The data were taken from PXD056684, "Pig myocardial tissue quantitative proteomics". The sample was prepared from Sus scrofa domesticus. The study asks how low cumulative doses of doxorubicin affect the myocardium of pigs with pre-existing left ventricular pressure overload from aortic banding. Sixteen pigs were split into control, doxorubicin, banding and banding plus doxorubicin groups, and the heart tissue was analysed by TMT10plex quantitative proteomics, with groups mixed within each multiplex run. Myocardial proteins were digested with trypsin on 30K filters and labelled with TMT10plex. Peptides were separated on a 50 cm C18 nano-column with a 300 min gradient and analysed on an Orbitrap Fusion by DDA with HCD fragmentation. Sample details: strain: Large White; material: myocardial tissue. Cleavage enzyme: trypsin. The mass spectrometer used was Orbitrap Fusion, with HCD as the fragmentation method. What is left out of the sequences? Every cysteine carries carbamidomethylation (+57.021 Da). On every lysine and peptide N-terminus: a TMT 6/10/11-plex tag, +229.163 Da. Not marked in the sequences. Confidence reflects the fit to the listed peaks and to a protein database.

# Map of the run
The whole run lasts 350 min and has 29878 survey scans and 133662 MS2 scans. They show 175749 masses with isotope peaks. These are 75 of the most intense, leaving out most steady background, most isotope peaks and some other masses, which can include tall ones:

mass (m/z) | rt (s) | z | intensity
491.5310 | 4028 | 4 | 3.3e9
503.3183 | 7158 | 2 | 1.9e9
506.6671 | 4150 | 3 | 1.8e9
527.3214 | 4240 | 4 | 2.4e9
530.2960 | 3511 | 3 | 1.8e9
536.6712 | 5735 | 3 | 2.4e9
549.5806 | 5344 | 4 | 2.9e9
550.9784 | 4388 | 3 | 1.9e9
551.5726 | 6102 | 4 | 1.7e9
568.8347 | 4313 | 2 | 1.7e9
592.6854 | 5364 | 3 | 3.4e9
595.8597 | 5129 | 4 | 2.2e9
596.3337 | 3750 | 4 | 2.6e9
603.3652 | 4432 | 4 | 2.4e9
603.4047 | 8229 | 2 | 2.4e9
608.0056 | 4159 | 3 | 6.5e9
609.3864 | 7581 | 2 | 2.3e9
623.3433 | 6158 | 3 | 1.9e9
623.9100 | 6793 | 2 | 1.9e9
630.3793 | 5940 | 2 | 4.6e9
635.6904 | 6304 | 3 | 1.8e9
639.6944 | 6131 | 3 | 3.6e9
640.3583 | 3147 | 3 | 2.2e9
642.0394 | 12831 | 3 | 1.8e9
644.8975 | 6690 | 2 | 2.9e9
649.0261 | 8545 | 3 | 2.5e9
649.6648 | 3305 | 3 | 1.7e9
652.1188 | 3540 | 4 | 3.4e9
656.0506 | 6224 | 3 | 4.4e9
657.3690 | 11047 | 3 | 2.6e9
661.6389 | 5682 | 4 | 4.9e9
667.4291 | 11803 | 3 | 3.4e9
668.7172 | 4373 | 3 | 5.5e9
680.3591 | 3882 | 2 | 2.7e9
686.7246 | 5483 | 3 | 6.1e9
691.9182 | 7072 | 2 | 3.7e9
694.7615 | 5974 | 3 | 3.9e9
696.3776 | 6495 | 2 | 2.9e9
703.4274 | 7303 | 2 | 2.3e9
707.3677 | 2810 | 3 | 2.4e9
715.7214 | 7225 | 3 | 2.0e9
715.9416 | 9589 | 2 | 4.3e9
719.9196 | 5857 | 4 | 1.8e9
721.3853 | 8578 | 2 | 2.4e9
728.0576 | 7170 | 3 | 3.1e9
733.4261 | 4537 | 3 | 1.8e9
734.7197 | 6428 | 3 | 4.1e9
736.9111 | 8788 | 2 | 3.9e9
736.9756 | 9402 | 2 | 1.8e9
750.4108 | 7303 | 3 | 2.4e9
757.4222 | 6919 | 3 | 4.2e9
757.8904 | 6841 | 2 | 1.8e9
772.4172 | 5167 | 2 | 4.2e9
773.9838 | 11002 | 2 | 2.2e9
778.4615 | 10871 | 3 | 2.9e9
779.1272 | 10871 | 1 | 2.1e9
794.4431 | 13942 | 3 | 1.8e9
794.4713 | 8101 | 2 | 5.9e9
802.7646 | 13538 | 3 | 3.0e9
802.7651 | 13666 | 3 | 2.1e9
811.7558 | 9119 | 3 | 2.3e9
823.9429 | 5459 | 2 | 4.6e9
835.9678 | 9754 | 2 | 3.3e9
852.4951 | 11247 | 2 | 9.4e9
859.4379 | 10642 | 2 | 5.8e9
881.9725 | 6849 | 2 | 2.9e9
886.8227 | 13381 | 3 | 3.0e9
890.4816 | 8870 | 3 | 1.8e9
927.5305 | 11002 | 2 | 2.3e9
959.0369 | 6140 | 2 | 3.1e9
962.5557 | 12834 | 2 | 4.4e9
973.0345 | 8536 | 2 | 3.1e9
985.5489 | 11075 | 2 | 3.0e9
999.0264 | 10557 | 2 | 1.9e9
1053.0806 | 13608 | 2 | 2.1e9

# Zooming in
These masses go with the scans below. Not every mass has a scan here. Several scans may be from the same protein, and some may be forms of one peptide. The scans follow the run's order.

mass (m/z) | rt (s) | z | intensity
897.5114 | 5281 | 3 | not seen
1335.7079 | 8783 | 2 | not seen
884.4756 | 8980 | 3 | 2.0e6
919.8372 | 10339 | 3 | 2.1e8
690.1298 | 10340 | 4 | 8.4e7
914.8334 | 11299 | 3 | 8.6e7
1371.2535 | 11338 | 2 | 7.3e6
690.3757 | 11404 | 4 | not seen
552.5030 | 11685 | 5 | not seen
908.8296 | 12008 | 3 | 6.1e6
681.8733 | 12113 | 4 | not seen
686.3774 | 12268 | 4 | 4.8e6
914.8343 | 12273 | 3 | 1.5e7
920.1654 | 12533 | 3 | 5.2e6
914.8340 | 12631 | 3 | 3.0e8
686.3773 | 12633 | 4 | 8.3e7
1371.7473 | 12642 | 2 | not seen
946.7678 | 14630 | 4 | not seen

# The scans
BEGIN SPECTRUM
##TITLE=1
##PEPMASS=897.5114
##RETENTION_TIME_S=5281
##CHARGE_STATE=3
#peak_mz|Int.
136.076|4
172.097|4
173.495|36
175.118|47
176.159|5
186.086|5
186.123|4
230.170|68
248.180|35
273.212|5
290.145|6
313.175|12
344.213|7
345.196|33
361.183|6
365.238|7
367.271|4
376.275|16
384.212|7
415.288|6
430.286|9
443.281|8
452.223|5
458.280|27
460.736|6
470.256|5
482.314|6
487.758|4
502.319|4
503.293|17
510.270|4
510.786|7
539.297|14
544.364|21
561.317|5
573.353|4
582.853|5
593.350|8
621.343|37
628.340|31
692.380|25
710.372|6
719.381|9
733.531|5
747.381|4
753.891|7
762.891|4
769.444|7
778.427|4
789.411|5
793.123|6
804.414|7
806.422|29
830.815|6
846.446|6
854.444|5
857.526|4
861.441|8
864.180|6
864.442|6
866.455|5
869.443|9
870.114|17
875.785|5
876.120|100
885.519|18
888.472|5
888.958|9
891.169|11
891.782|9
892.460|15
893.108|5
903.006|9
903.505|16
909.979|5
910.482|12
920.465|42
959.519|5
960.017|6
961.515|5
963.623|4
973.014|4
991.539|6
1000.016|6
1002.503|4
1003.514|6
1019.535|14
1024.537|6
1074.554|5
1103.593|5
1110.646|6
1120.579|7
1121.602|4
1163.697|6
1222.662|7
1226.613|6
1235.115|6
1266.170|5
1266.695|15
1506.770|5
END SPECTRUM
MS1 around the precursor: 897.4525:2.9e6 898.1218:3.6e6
Rank 1: unknown

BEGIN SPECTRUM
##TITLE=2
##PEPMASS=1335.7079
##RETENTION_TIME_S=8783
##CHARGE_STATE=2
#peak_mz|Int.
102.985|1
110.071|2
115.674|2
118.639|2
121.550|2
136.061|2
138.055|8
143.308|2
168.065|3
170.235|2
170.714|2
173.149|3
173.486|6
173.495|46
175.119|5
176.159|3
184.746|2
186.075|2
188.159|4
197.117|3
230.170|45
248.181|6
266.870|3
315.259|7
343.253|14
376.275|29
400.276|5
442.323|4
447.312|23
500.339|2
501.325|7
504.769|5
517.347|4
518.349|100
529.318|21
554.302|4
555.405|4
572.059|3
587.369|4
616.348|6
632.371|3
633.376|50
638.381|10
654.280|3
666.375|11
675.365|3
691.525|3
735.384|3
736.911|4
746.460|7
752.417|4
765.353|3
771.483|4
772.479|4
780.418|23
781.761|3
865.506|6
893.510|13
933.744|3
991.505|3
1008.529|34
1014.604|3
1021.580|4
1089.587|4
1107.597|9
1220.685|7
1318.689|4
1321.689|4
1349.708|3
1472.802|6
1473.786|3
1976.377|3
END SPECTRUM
Rank 1: LGEHNIDVLEGNEQFIN(deam)AAK, very strong
Peak labels:
m/z 376.275: y1
m/z 447.312: y2
m/z 518.349: y3
m/z 633.376: y4
m/z 746.460: y5
m/z 1021.580: y7
m/z 1321.689: y10
m/z 343.253: b1
m/z 400.276: b2
m/z 529.318: b3
m/z 666.375: b4
m/z 780.418: b5
m/z 893.510: b6
m/z 1008.529: b7
m/z 1107.597: b8
m/z 1220.685: b9
m/z 675.365: b10^2
m/z 500.339: y3-H2O
m/z 616.348: y4-NH3
m/z 991.505: b7-NH3
m/z 1089.587: b8-H2O
m/z 315.259: a1
m/z 501.325: a3
m/z 638.381: a4
m/z 865.506: a6
m/z 110.071: imm H
m/z 230.170: whole tag

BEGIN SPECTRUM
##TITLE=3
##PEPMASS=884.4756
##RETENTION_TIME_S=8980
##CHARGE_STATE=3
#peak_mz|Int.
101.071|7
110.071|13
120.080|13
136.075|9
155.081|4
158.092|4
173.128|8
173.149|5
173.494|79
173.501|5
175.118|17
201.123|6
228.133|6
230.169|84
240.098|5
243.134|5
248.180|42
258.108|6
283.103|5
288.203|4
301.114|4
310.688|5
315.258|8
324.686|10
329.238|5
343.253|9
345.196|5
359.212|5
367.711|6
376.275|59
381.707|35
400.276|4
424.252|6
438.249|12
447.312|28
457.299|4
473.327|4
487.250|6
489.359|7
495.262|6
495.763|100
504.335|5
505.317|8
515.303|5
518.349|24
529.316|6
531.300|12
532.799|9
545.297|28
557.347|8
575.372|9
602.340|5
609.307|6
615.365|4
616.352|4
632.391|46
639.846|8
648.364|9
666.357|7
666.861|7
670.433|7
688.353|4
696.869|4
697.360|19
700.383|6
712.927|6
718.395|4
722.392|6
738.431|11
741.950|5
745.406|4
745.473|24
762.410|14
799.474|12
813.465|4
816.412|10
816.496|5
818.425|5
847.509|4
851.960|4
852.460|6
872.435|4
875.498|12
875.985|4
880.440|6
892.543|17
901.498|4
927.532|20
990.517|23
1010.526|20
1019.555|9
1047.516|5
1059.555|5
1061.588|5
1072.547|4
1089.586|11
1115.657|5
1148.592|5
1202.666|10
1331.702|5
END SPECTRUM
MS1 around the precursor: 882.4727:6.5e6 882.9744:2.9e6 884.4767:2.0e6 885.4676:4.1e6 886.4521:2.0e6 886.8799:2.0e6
Relative to scan 2, this peptide measures about 19.00 Da lighter. The peaks in common include scan 2's b1, b2, y1, y2 and y3.
Rank 1: LGE(-h2o)HNIDVLEGNEQFINAAK, weak
Peak labels:
m/z 376.275: y1
m/z 447.312: y2
m/z 518.349: y3
m/z 632.391: y4
m/z 745.473: y5
m/z 892.543: y6
m/z 343.253: b1
m/z 400.276: b2
m/z 648.364: b4
m/z 324.686: b4^2
m/z 762.410: b5
m/z 381.707: b5^2
m/z 875.498: b6
m/z 438.249: b6^2
m/z 990.517: b7
m/z 495.763: b7^2
m/z 1089.586: b8
m/z 545.297: b8^2
m/z 1202.666: b9
m/z 1331.702: b10
m/z 666.357: b10^2
m/z 816.412: b13^2
m/z 880.440: b14^2
m/z 1010.526: b16^2
m/z 615.365: y4-NH3
m/z 487.250: b7-NH3^2
m/z 315.258: a1
m/z 1061.588: a8
m/z 228.133: int NI
m/z 240.098: int EQ-H2O
m/z 243.134: int LE
m/z 258.108: int EQ
m/z 283.103: int EGN-H2O
m/z 301.114: int EGN
m/z 101.071: imm Q
m/z 110.071: imm H
m/z 120.080: imm F
m/z 230.169: whole tag
m/z 666.861: b10^2 M+1

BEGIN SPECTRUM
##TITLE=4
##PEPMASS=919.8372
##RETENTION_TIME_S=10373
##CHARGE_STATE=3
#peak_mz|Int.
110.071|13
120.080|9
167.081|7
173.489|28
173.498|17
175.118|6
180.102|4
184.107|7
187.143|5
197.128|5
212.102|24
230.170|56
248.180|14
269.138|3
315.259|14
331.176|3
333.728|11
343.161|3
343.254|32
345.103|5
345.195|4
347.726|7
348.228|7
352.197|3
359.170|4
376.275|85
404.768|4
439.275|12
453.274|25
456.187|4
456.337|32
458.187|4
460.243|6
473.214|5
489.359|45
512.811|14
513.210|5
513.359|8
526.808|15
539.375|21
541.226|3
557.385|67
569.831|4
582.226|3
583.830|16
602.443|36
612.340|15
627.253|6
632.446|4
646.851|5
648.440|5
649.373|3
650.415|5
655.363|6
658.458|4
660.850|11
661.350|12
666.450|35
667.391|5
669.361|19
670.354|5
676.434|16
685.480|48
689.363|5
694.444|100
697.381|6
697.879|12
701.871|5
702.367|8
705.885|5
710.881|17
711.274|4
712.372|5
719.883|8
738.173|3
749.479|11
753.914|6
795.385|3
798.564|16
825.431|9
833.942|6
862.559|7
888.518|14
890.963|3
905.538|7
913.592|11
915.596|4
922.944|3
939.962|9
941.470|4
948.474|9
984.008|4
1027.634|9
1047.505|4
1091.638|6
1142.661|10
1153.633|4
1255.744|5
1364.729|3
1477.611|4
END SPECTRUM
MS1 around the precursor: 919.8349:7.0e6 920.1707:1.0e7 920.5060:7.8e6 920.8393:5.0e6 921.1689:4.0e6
Rank 1: IITHPNFNGNTLDNDIM(ox)LIK, very strong
Peak labels:
m/z 376.275: y1
m/z 489.359: y2
m/z 602.443: y3
m/z 749.479: y4
m/z 862.559: y5
m/z 1091.638: y7
m/z 984.008: y15^2
m/z 343.254: b1
m/z 456.337: b2
m/z 557.385: b3
m/z 694.444: b4
m/z 347.726: b4^2
m/z 905.538: b6
m/z 453.274: b6^2
m/z 526.808: b7^2
m/z 583.830: b8^2
m/z 612.340: b9^2
m/z 669.361: b10^2
m/z 719.883: b11^2
m/z 833.942: b13^2
m/z 890.963: b14^2
m/z 948.474: b15^2
m/z 685.480: y4-CH4SO
m/z 798.564: y5-CH4SO
m/z 913.592: y6-CH4SO
m/z 1027.634: y7-CH4SO
m/z 1142.661: y8-CH4SO
m/z 1255.744: y9-CH4SO
m/z 539.375: b3-H2O
m/z 676.434: b4-H2O
m/z 888.518: b6-NH3
m/z 660.850: b10-NH3^2
m/z 710.881: b11-H2O^2
m/z 825.431: b13-NH3^2
m/z 939.962: b15-NH3^2
m/z 315.259: a1
m/z 666.450: a4
m/z 184.107: int PN-CO
m/z 212.102: int PN
m/z 343.161: int LDN
m/z 345.103: int DND
m/z 352.197: int ITH
m/z 359.170: int PNF
m/z 458.187: int LDND
m/z 473.214: int PNFN
m/z 110.071: imm H
m/z 120.080: imm F
m/z 230.170: whole tag
m/z 661.350: b10-NH3^2 M+1

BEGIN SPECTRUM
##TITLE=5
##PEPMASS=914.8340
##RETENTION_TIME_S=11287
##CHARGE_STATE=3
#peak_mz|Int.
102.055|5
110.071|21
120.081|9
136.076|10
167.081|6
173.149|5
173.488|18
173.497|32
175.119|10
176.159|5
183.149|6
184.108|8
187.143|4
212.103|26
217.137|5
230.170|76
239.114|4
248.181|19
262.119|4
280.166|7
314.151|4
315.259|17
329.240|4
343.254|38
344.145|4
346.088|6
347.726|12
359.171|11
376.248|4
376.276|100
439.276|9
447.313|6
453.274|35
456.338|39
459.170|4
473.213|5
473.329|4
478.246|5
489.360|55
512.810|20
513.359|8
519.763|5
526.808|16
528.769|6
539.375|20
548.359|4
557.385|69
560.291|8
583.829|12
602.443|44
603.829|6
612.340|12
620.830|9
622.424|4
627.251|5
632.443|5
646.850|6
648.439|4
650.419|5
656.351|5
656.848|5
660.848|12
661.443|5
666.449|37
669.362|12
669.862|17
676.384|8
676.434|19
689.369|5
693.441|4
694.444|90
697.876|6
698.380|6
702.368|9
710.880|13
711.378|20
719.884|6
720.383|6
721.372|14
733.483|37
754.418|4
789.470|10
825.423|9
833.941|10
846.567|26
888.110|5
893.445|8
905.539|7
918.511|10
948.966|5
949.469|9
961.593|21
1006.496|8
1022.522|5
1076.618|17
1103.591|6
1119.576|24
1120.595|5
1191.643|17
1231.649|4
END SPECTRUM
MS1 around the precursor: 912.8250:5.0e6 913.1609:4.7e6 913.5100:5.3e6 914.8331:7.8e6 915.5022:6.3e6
Against scan 4, the neutral mass is about 15.01 Da lighter. Shared peaks include that scan's b8^2, b9^2, b10^2, b11^2, b13^2, y1, y2 and y3. Shifted by that mass: scan 4's y7 to 1076.618.
Rank 1: IITHPNFNGNTLDN(deam)DIMLIK, very strong
Peak labels:
m/z 376.276: y1
m/z 489.360: y2
m/z 602.443: y3
m/z 733.483: y4
m/z 846.567: y5
m/z 961.593: y6
m/z 1076.618: y7
m/z 1191.643: y8
m/z 343.254: b1
m/z 456.338: b2
m/z 557.385: b3
m/z 694.444: b4
m/z 347.726: b4^2
m/z 905.539: b6
m/z 453.274: b6^2
m/z 526.808: b7^2
m/z 583.829: b8^2
m/z 612.340: b9^2
m/z 669.362: b10^2
m/z 719.884: b11^2
m/z 833.941: b13^2
m/z 948.966: b15^2
m/z 539.375: b3-H2O
m/z 676.434: b4-H2O
m/z 603.829: b9-NH3^2
m/z 660.848: b10-NH3^2
m/z 710.880: b11-H2O^2
m/z 711.378: b11-NH3^2
m/z 825.423: b13-NH3^2
m/z 315.259: a1
m/z 666.449: a4
m/z 184.108: int PN-CO
m/z 212.103: int PN
m/z 239.114: int TH
m/z 262.119: int NF
m/z 344.145: int LDN(deam)
m/z 346.088: int DN(deam)D
m/z 359.171: int PNF
m/z 459.170: int LDN(deam)D
m/z 473.213: int PNFN
m/z 110.071: imm H
m/z 120.081: imm F
m/z 230.170: whole tag
m/z 669.862: b10^2 M+1
m/z 720.383: b11^2 M+1
m/z 949.469: b15^2 M+1

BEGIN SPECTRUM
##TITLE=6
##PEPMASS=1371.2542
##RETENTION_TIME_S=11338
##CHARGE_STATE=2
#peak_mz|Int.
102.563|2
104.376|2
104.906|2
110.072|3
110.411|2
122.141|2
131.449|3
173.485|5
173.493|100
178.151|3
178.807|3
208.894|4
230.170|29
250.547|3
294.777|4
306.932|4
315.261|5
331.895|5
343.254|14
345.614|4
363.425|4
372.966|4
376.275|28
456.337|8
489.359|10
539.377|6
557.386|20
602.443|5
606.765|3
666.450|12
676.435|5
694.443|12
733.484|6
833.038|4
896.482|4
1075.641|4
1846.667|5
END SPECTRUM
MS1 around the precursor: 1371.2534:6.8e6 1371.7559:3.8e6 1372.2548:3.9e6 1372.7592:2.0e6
Compared with scan 5, this peptide measures about 0.99 Da lighter. Recurring here: that scan's b1, b2, b3, b4, y1, y2, y3 and y4. Shifted by that mass: scan 5's y7 to 1075.641.
Rank 1: IITHPNFNGNTLDNDIMLIK, strong
Peak labels:
m/z 376.275: y1
m/z 489.359: y2
m/z 602.443: y3
m/z 733.484: y4
m/z 1075.641: y7
m/z 343.254: b1
m/z 456.337: b2
m/z 557.386: b3
m/z 694.443: b4
m/z 539.377: b3-H2O
m/z 676.435: b4-H2O
m/z 315.261: a1
m/z 666.450: a4
m/z 110.072: imm H
m/z 230.170: whole tag

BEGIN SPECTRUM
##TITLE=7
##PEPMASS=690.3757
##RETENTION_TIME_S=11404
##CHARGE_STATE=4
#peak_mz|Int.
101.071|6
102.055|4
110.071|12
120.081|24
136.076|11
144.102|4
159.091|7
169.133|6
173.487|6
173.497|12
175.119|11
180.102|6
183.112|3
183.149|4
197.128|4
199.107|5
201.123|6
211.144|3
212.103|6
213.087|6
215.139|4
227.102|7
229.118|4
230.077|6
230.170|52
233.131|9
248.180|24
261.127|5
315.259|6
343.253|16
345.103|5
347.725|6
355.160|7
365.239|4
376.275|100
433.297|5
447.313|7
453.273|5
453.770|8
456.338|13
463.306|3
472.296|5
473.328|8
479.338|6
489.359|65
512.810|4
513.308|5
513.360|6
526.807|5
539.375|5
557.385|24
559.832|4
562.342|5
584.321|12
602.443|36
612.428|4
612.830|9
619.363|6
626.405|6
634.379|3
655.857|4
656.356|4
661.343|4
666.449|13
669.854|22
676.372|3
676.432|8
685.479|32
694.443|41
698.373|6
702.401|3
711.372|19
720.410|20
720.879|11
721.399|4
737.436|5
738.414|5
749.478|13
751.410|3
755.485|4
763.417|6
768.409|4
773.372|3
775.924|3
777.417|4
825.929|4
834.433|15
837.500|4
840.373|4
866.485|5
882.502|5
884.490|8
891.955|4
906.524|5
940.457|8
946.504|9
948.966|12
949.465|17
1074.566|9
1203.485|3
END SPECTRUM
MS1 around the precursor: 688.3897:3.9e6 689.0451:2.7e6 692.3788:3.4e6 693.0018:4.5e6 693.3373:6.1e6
Compared with scan 4, the neutral mass is about 0.98 Da heavier. Shared peaks include scan 4's b4, b4^2, b6^2, b7^2, y1, y2, y3 and y4. Shifted by that mass, divided by the ion's charge: that scan's b8^2 to 584.321, b9^2 to 612.830, b10^2 to 669.854, b13^2 to 834.433, b15^2 to 948.966.
Rank 1: IITHPNFN(deam)GNTLDNDIM(ox)LIK, strong / IITHPN(deam)FNGNTLDNDIM(ox)LIK, very weak
Peak labels (top candidate):
m/z 376.275: y1
m/z 489.359: y2
m/z 602.443: y3
m/z 749.478: y4
m/z 343.253: b1
m/z 456.338: b2
m/z 557.385: b3
m/z 694.443: b4
m/z 347.725: b4^2
m/z 453.273: b6^2
m/z 526.807: b7^2
m/z 584.321: b8^2
m/z 612.830: b9^2
m/z 669.854: b10^2
m/z 834.433: b13^2
m/z 948.966: b15^2
m/z 685.479: y4-CH4SO
m/z 539.375: b3-H2O
m/z 676.432: b4-H2O
m/z 661.343: b10-NH3^2
m/z 711.372: b11-H2O^2
m/z 768.409: b12-NH3^2
m/z 940.457: b15-NH3^2
m/z 315.259: a1
m/z 666.449: a4
m/z 197.128: int IT-H2O
m/z 201.123: int LD-CO
m/z 212.103: int PN
m/z 215.139: int IT
m/z 229.118: int LD
m/z 230.077: int DN
m/z 233.131: int IM(ox)-CO
m/z 261.127: int IM(ox)
m/z 345.103: int DND
m/z 110.071: imm H
m/z 120.081: imm F
m/z 230.170: whole tag
m/z 949.465: b15^2 M+1

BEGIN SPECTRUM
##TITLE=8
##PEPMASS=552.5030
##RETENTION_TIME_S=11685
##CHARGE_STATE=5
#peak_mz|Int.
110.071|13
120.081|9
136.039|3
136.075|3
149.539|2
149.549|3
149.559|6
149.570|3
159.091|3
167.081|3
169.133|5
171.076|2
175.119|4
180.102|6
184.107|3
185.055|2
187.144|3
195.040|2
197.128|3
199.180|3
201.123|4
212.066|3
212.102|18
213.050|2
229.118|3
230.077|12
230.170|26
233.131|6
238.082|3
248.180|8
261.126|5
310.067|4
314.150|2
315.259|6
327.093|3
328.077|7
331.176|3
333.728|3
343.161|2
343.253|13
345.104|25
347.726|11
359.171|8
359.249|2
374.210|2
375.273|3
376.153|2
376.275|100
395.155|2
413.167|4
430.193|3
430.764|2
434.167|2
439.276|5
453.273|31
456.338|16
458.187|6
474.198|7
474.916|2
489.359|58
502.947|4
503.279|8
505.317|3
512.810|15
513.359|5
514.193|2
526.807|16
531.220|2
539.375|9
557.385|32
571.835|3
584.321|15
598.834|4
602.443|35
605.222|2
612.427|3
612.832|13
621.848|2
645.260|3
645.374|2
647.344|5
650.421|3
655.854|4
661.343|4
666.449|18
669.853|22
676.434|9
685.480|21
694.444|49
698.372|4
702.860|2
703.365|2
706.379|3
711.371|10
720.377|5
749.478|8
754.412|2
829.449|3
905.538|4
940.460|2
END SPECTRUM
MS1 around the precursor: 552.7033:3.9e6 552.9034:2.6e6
Same neutral mass as scan 7, in a different charge state, but 5 min later. Shared peaks include scan 7's b7^2, b8^2, b9^2, b10^2, y1, y2, y3 and y4.
Rank 1: IITHPNFN(deam)GNTLDNDIM(ox)LIK, very strong
Peak labels:
m/z 376.275: y1
m/z 489.359: y2
m/z 602.443: y3
m/z 749.478: y4
m/z 343.253: b1
m/z 456.338: b2
m/z 557.385: b3
m/z 694.444: b4
m/z 347.726: b4^2
m/z 905.538: b6
m/z 453.273: b6^2
m/z 526.807: b7^2
m/z 584.321: b8^2
m/z 612.832: b9^2
m/z 669.853: b10^2
m/z 720.377: b11^2
m/z 359.249: y1-NH3
m/z 685.480: y4-CH4SO
m/z 539.375: b3-H2O
m/z 676.434: b4-H2O
m/z 661.343: b10-NH3^2
m/z 711.371: b11-H2O^2
m/z 940.460: b15-NH3^2
m/z 315.259: a1
m/z 666.449: a4
m/z 184.107: int PN-CO
m/z 201.123: int LD-CO
m/z 212.102: int PN
m/z 229.118: int LD
m/z 230.077: int DN
m/z 233.131: int IM(ox)-CO
m/z 261.126: int IM(ox)
m/z 343.161: int LDN
m/z 345.104: int DND
m/z 359.171: int PNF
m/z 374.210: int IM(ox)L
m/z 376.153: int DIM(ox)
m/z 434.167: int NFN(deam)G
m/z 458.187: int LDND
m/z 474.198: int PNFN(deam)
m/z 531.220: int PNFN(deam)G
m/z 645.260: int PNFN(deam)GN
m/z 110.071: imm H
m/z 120.081: imm F
m/z 230.170: whole tag

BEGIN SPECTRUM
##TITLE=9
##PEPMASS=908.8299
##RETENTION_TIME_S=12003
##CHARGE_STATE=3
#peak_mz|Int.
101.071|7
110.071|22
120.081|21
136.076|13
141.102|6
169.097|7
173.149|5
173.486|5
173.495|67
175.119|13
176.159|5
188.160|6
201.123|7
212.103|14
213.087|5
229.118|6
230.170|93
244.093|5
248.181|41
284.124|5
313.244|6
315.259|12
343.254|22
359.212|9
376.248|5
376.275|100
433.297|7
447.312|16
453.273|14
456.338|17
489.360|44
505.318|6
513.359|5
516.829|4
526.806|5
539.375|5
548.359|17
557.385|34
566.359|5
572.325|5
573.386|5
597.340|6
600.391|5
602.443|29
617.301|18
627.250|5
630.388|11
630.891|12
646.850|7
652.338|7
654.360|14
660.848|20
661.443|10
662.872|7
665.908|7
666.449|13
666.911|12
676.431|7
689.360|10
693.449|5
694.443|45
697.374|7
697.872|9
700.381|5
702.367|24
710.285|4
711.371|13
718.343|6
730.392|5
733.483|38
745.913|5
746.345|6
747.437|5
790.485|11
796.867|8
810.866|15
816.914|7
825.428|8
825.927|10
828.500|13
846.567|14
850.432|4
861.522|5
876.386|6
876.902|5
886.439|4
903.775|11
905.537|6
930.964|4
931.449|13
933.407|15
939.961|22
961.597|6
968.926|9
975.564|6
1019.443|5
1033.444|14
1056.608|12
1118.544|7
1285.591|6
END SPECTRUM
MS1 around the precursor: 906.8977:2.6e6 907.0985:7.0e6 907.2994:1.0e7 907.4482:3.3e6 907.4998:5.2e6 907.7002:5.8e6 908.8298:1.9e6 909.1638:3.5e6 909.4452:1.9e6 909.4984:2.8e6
Rank 1: IITHPNFN(-nh3)GNTLDNDIMLIK, very weak / IITHPNFNGN(-nh3)TLDNDIMLIK, very weak
Peak labels (top candidate):
m/z 376.275: y1
m/z 489.360: y2
m/z 602.443: y3
m/z 733.483: y4
m/z 846.567: y5
m/z 961.597: y6
m/z 343.254: b1
m/z 456.338: b2
m/z 557.385: b3
m/z 694.443: b4
m/z 905.537: b6
m/z 453.273: b6^2
m/z 526.806: b7^2
m/z 660.848: b10^2
m/z 711.371: b11^2
m/z 825.428: b13^2
m/z 939.961: b15^2
m/z 539.375: b3-H2O
m/z 676.431: b4-H2O
m/z 652.338: b10-NH3^2
m/z 702.367: b11-H2O^2
m/z 816.914: b13-NH3^2
m/z 930.964: b15-H2O^2
m/z 931.449: b15-NH3^2
m/z 315.259: a1
m/z 666.449: a4
m/z 201.123: int LD-CO
m/z 212.103: int PN
m/z 229.118: int LD
m/z 627.250: int PNFN(-nh3)GN
m/z 110.071: imm H
m/z 120.081: imm F
m/z 230.170: whole tag
m/z 825.927: b13^2 M+1

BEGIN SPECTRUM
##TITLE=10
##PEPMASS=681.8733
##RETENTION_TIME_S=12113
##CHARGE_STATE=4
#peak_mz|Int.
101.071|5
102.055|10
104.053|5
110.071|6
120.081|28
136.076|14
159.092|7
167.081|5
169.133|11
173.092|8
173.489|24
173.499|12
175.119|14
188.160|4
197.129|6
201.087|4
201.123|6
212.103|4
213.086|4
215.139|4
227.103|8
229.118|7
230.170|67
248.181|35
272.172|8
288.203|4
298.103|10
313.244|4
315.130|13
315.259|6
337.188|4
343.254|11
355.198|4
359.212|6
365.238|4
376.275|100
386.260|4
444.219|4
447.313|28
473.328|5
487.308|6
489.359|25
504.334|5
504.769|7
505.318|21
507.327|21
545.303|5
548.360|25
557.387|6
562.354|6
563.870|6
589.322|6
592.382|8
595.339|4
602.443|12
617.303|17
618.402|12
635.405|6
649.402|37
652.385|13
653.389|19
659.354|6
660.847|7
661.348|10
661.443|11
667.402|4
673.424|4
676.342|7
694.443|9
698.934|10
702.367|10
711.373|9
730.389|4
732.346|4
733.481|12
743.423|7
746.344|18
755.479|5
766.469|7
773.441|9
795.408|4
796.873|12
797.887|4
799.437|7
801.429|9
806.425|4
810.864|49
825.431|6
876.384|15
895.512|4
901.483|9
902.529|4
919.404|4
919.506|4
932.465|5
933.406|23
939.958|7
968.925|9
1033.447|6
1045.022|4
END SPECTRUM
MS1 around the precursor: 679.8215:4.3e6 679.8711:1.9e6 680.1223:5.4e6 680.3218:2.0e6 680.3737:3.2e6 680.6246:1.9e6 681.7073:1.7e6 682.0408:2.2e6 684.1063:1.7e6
Rank 1: IITHPNFN(-nh3)GNTLDNDIMLIK, very weak / IITHPNFNGN(-nh3)TLDNDIMLIK, very weak / IITHPN(-nh3)FNGNTLDNDIMLIK, very weak
Peak labels (top candidate):
m/z 376.275: y1
m/z 489.359: y2
m/z 602.443: y3
m/z 733.481: y4
m/z 652.385: y9^2
m/z 343.254: b1
m/z 557.387: b3
m/z 694.443: b4
m/z 660.847: b10^2
m/z 711.373: b11^2
m/z 825.431: b13^2
m/z 939.958: b15^2
m/z 901.483: y14-H2O^2
m/z 702.367: b11-H2O^2
m/z 315.259: a1
m/z 104.053: imm M
m/z 110.071: imm H
m/z 120.081: imm F
m/z 230.170: whole tag
m/z 661.348: b10^2 M+1

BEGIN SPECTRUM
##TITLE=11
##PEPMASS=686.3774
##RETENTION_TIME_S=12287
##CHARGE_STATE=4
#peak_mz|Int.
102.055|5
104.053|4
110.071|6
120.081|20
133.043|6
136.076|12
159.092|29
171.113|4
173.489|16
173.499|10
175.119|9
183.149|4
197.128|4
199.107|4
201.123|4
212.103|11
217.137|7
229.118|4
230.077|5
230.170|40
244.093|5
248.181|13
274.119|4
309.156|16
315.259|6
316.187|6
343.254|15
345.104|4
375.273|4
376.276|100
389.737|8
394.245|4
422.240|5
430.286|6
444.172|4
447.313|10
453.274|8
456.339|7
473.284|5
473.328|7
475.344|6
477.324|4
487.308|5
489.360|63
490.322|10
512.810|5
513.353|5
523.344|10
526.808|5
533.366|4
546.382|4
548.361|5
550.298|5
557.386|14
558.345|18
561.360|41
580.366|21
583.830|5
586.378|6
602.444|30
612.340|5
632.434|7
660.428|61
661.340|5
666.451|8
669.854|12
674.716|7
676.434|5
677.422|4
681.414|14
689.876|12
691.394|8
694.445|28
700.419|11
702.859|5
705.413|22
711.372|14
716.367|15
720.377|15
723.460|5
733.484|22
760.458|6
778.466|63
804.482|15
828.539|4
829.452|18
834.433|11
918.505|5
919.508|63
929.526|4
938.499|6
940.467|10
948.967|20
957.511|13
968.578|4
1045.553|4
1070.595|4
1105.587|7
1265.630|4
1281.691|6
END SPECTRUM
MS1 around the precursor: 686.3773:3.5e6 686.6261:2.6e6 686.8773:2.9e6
The same neutral mass as scan 5, in a different charge state, but 17 min later. A modification may sit on another residue here, which would move the fragments between the two sites. The peaks in common include scan 5's b7^2, b8^2, b9^2, b15^2, y1, y2, y3 and y4.
Rank 1: IITHPNFNGN(deam)TLDNDIMLIK, strong / IITHPNFN(deam)GNTLDNDIMLIK, very weak
Peak labels (top candidate):
m/z 376.276: y1
m/z 489.360: y2
m/z 602.444: y3
m/z 733.484: y4
m/z 343.254: b1
m/z 456.339: b2
m/z 557.386: b3
m/z 694.445: b4
m/z 453.274: b6^2
m/z 526.808: b7^2
m/z 583.830: b8^2
m/z 612.340: b9^2
m/z 669.854: b10^2
m/z 720.377: b11^2
m/z 834.433: b13^2
m/z 948.967: b15^2
m/z 676.434: b4-H2O
m/z 661.340: b10-NH3^2
m/z 711.372: b11-H2O^2
m/z 315.259: a1
m/z 666.451: a4
m/z 345.104: int DND
m/z 104.053: imm M
m/z 110.071: imm H
m/z 120.081: imm F
m/z 230.170: whole tag

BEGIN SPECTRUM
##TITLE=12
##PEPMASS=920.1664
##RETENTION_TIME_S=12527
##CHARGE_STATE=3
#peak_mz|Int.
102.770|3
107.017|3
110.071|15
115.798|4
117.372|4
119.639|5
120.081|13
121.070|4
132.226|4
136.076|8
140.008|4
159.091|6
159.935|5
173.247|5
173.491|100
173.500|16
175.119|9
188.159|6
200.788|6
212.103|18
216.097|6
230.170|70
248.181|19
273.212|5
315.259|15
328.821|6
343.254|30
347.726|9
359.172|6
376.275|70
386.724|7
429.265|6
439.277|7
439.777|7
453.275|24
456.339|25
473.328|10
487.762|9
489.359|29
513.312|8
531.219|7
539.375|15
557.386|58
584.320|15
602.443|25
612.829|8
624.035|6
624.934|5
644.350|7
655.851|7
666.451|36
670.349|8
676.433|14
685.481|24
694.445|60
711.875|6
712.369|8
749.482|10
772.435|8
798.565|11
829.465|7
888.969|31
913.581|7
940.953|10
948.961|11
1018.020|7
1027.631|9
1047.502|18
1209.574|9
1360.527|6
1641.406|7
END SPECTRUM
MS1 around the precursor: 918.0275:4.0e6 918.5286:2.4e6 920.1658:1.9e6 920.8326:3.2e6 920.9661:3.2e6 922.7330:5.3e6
The same neutral mass as scan 8, at another charge, but 14 min later. The peaks in common include scan 8's b4^2, b6^2, b8^2, b9^2, y1, y2, y3 and y4.
Rank 1: IITHPNFN(deam)GNTLDNDIM(ox)LIK, strong
Peak labels:
m/z 376.275: y1
m/z 489.359: y2
m/z 602.443: y3
m/z 749.482: y4
m/z 343.254: b1
m/z 456.339: b2
m/z 557.386: b3
m/z 694.445: b4
m/z 347.726: b4^2
m/z 453.275: b6^2
m/z 584.320: b8^2
m/z 612.829: b9^2
m/z 948.961: b15^2
m/z 685.481: y4-CH4SO
m/z 798.565: y5-CH4SO
m/z 1027.631: y7-CH4SO
m/z 539.375: b3-H2O
m/z 676.433: b4-H2O
m/z 315.259: a1
m/z 666.451: a4
m/z 212.103: int PN
m/z 216.097: int NT
m/z 359.172: int PNF
m/z 531.219: int PNFN(deam)G
m/z 110.071: imm H
m/z 120.081: imm F
m/z 230.170: whole tag

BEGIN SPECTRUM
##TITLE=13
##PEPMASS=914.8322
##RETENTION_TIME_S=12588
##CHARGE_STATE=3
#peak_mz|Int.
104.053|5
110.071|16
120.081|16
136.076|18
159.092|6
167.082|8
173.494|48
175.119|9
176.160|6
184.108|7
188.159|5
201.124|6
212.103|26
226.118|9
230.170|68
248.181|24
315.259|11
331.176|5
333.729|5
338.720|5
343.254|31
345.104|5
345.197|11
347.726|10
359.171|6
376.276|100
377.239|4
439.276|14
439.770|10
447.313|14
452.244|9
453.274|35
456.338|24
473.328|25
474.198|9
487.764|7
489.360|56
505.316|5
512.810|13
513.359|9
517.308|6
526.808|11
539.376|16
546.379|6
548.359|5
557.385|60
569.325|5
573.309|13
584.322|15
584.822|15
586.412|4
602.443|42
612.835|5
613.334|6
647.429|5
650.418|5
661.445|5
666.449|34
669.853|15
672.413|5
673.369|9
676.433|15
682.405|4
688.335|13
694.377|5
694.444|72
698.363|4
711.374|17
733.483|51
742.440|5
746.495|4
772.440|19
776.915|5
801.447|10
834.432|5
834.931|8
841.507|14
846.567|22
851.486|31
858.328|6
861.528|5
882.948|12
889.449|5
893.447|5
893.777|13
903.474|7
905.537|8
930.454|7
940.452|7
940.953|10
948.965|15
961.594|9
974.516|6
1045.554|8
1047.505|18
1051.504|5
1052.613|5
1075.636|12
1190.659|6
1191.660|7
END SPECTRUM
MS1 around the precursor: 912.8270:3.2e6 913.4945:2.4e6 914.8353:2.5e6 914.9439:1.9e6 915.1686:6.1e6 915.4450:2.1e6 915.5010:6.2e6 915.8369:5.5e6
The same precursor as scan 5, but 22 min later. A modification may sit on another residue here, which would move the fragments between the two sites. The peaks in common include scan 5's b7^2, b15^2, y1, y2, y3, y4, y5 and y6.
Rank 1: IITHPNFN(deam)GNTLDNDIMLIK, very strong
Peak labels:
m/z 376.276: y1
m/z 489.360: y2
m/z 602.443: y3
m/z 733.483: y4
m/z 846.567: y5
m/z 961.594: y6
m/z 1075.636: y7
m/z 1190.659: y8
m/z 343.254: b1
m/z 456.338: b2
m/z 557.385: b3
m/z 694.444: b4
m/z 347.726: b4^2
m/z 905.537: b6
m/z 453.274: b6^2
m/z 1052.613: b7
m/z 526.808: b7^2
m/z 584.322: b8^2
m/z 612.835: b9^2
m/z 669.853: b10^2
m/z 776.915: b12^2
m/z 834.432: b13^2
m/z 948.965: b15^2
m/z 539.376: b3-H2O
m/z 676.433: b4-H2O
m/z 338.720: b4-H2O^2
m/z 711.374: b11-H2O^2
m/z 882.948: b14-NH3^2
m/z 940.452: b15-NH3^2
m/z 315.259: a1
m/z 666.449: a4
m/z 184.108: int PN-CO
m/z 212.103: int PN
m/z 345.104: int DND
m/z 359.171: int PNF
m/z 474.198: int PNFN(deam)
m/z 104.053: imm M
m/z 110.071: imm H
m/z 120.081: imm F
m/z 230.170: whole tag
m/z 584.822: b8^2 M+1
m/z 613.334: b9^2 M+1
m/z 834.931: b13^2 M+1
m/z 940.953: b15-NH3^2 M+1
m/z 1191.660: y8 M+1

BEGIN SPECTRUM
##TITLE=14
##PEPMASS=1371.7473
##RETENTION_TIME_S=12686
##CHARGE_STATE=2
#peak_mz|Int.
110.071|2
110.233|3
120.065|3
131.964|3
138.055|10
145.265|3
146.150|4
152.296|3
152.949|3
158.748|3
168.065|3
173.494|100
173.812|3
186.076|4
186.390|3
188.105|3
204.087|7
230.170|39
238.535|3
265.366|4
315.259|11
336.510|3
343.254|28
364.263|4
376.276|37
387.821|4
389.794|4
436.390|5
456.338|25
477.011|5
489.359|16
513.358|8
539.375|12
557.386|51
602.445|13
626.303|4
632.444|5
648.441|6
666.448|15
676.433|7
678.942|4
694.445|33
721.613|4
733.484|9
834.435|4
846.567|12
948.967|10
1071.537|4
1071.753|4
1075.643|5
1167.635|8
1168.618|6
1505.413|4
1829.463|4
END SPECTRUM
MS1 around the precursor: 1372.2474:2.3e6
The same neutral mass as scan 5, at another charge, but 23 min later. A modification may sit on another residue here, which would move the fragments between the two sites. Recurring here: scan 5's b3, b4, b15^2, y1, y2, y3, y4 and y5.
Rank 1: IITHPNFN(deam)GNTLDNDIMLIK, strong / IITHPN(deam)FNGNTLDNDIMLIK, very weak
Peak labels (top candidate):
m/z 376.276: y1
m/z 489.359: y2
m/z 602.445: y3
m/z 733.484: y4
m/z 846.567: y5
m/z 1075.643: y7
m/z 343.254: b1
m/z 456.338: b2
m/z 557.386: b3
m/z 694.445: b4
m/z 1167.635: b8
m/z 834.435: b13^2
m/z 948.967: b15^2
m/z 539.375: b3-H2O
m/z 676.433: b4-H2O
m/z 315.259: a1
m/z 666.448: a4
m/z 110.071: imm H
m/z 230.170: whole tag

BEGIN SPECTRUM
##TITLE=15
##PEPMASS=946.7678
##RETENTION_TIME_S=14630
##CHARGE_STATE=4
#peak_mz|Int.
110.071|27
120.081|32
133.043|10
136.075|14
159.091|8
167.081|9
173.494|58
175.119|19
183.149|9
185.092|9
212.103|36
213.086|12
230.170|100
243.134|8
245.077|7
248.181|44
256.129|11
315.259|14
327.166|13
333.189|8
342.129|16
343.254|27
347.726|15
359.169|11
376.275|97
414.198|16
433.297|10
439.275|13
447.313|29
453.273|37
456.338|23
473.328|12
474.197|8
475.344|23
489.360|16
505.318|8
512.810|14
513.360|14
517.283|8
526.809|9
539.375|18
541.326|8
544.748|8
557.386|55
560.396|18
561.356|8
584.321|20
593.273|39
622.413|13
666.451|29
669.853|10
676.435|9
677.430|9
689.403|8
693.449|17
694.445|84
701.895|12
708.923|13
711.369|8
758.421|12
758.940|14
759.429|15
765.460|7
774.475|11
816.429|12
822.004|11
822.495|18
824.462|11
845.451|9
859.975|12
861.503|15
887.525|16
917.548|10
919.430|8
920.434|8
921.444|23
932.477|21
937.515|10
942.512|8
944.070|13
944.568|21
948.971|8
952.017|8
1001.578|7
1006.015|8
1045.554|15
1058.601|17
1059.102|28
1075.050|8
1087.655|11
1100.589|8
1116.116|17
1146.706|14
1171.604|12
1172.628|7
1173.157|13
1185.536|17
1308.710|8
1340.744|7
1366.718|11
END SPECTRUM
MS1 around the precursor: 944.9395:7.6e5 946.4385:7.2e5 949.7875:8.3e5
Relative to scan 4, the neutral mass is about 1026.55 Da heavier. The peaks in common include scan 4's b1, b2, b3, b4, b4^2, b6^2 and b7^2.
Rank 1: IITHPNFNGNTLDNDIM(ox)LIKLSSPATLNSR, strong
Peak labels:
m/z 175.119: y1
m/z 758.421: y7
m/z 845.451: y8
m/z 932.477: y9
m/z 1045.554: y10
m/z 1366.718: y23^2
m/z 343.254: b1
m/z 456.338: b2
m/z 557.386: b3
m/z 694.445: b4
m/z 347.726: b4^2
m/z 453.273: b6^2
m/z 526.809: b7^2
m/z 359.169: y3-NH3
m/z 539.375: b3-H2O
m/z 676.435: b4-H2O
m/z 887.525: b6-H2O
m/z 711.369: b11-NH3^2
m/z 315.259: a1
m/z 666.451: a4
m/z 942.512: precursor-NH3^4
m/z 256.129: int SPA
m/z 110.071: imm H
m/z 120.081: imm F
m/z 230.170: whole tag

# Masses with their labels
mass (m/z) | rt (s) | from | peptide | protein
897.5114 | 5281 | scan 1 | no label | -
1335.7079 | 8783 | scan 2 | LGEHNIDVLEGNEQFIN(deam)AAK | Trypsin (P00761)
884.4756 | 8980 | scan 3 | LGE(-h2o)HNIDVLEGNEQFINAAK (uncertain) | Trypsin (P00761), if the peptide is right
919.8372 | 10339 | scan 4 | IITHPNFNGNTLDNDIM(ox)LIK | Trypsin (P00761)
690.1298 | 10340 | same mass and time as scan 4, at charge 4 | IITHPNFNGNTLDNDIM(ox)LIK | Trypsin (P00761)
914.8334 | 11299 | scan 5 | IITHPNFNGNTLDN(deam)DIMLIK | Trypsin (P00761)
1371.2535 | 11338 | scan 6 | IITHPNFNGNTLDNDIMLIK | Trypsin (P00761)
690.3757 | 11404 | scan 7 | IITHPNFN(deam)GNTLDNDIM(ox)LIK (site uncertain) | Trypsin (P00761)
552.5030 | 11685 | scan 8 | IITHPNFN(deam)GNTLDNDIM(ox)LIK | Trypsin (P00761)
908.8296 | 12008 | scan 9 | IITHPNFN(-nh3)GNTLDNDIMLIK (only a guess) | Trypsin (P00761), if the peptide is right
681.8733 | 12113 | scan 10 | IITHPNFN(-nh3)GNTLDNDIMLIK (only a guess) | Trypsin (P00761), if the peptide is right
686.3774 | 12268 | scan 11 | IITHPNFNGN(deam)TLDNDIMLIK (site uncertain) | Trypsin (P00761)
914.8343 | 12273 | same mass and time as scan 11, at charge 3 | IITHPNFNGN(deam)TLDNDIMLIK (site uncertain) | Trypsin (P00761)
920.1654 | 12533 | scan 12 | IITHPNFN(deam)GNTLDNDIM(ox)LIK | Trypsin (P00761)
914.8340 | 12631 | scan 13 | IITHPNFN(deam)GNTLDNDIMLIK | Trypsin (P00761)
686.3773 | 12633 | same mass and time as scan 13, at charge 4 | IITHPNFN(deam)GNTLDNDIMLIK | Trypsin (P00761)
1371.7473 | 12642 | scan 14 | IITHPNFN(deam)GNTLDNDIMLIK (site uncertain) | Trypsin (P00761)
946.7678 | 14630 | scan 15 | IITHPNFNGNTLDNDIM(ox)LIKLSSPATLNSR | Trypsin (P00761)

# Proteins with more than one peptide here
- Scans 2, 4, 5, 6, 7, 8, 11, 12, 13, 14 and 15: 3 peptides of Trypsin (P00761). These scans cover residues 58-107 of its 231 residues. Scans 3, 9 and 10 may belong here too.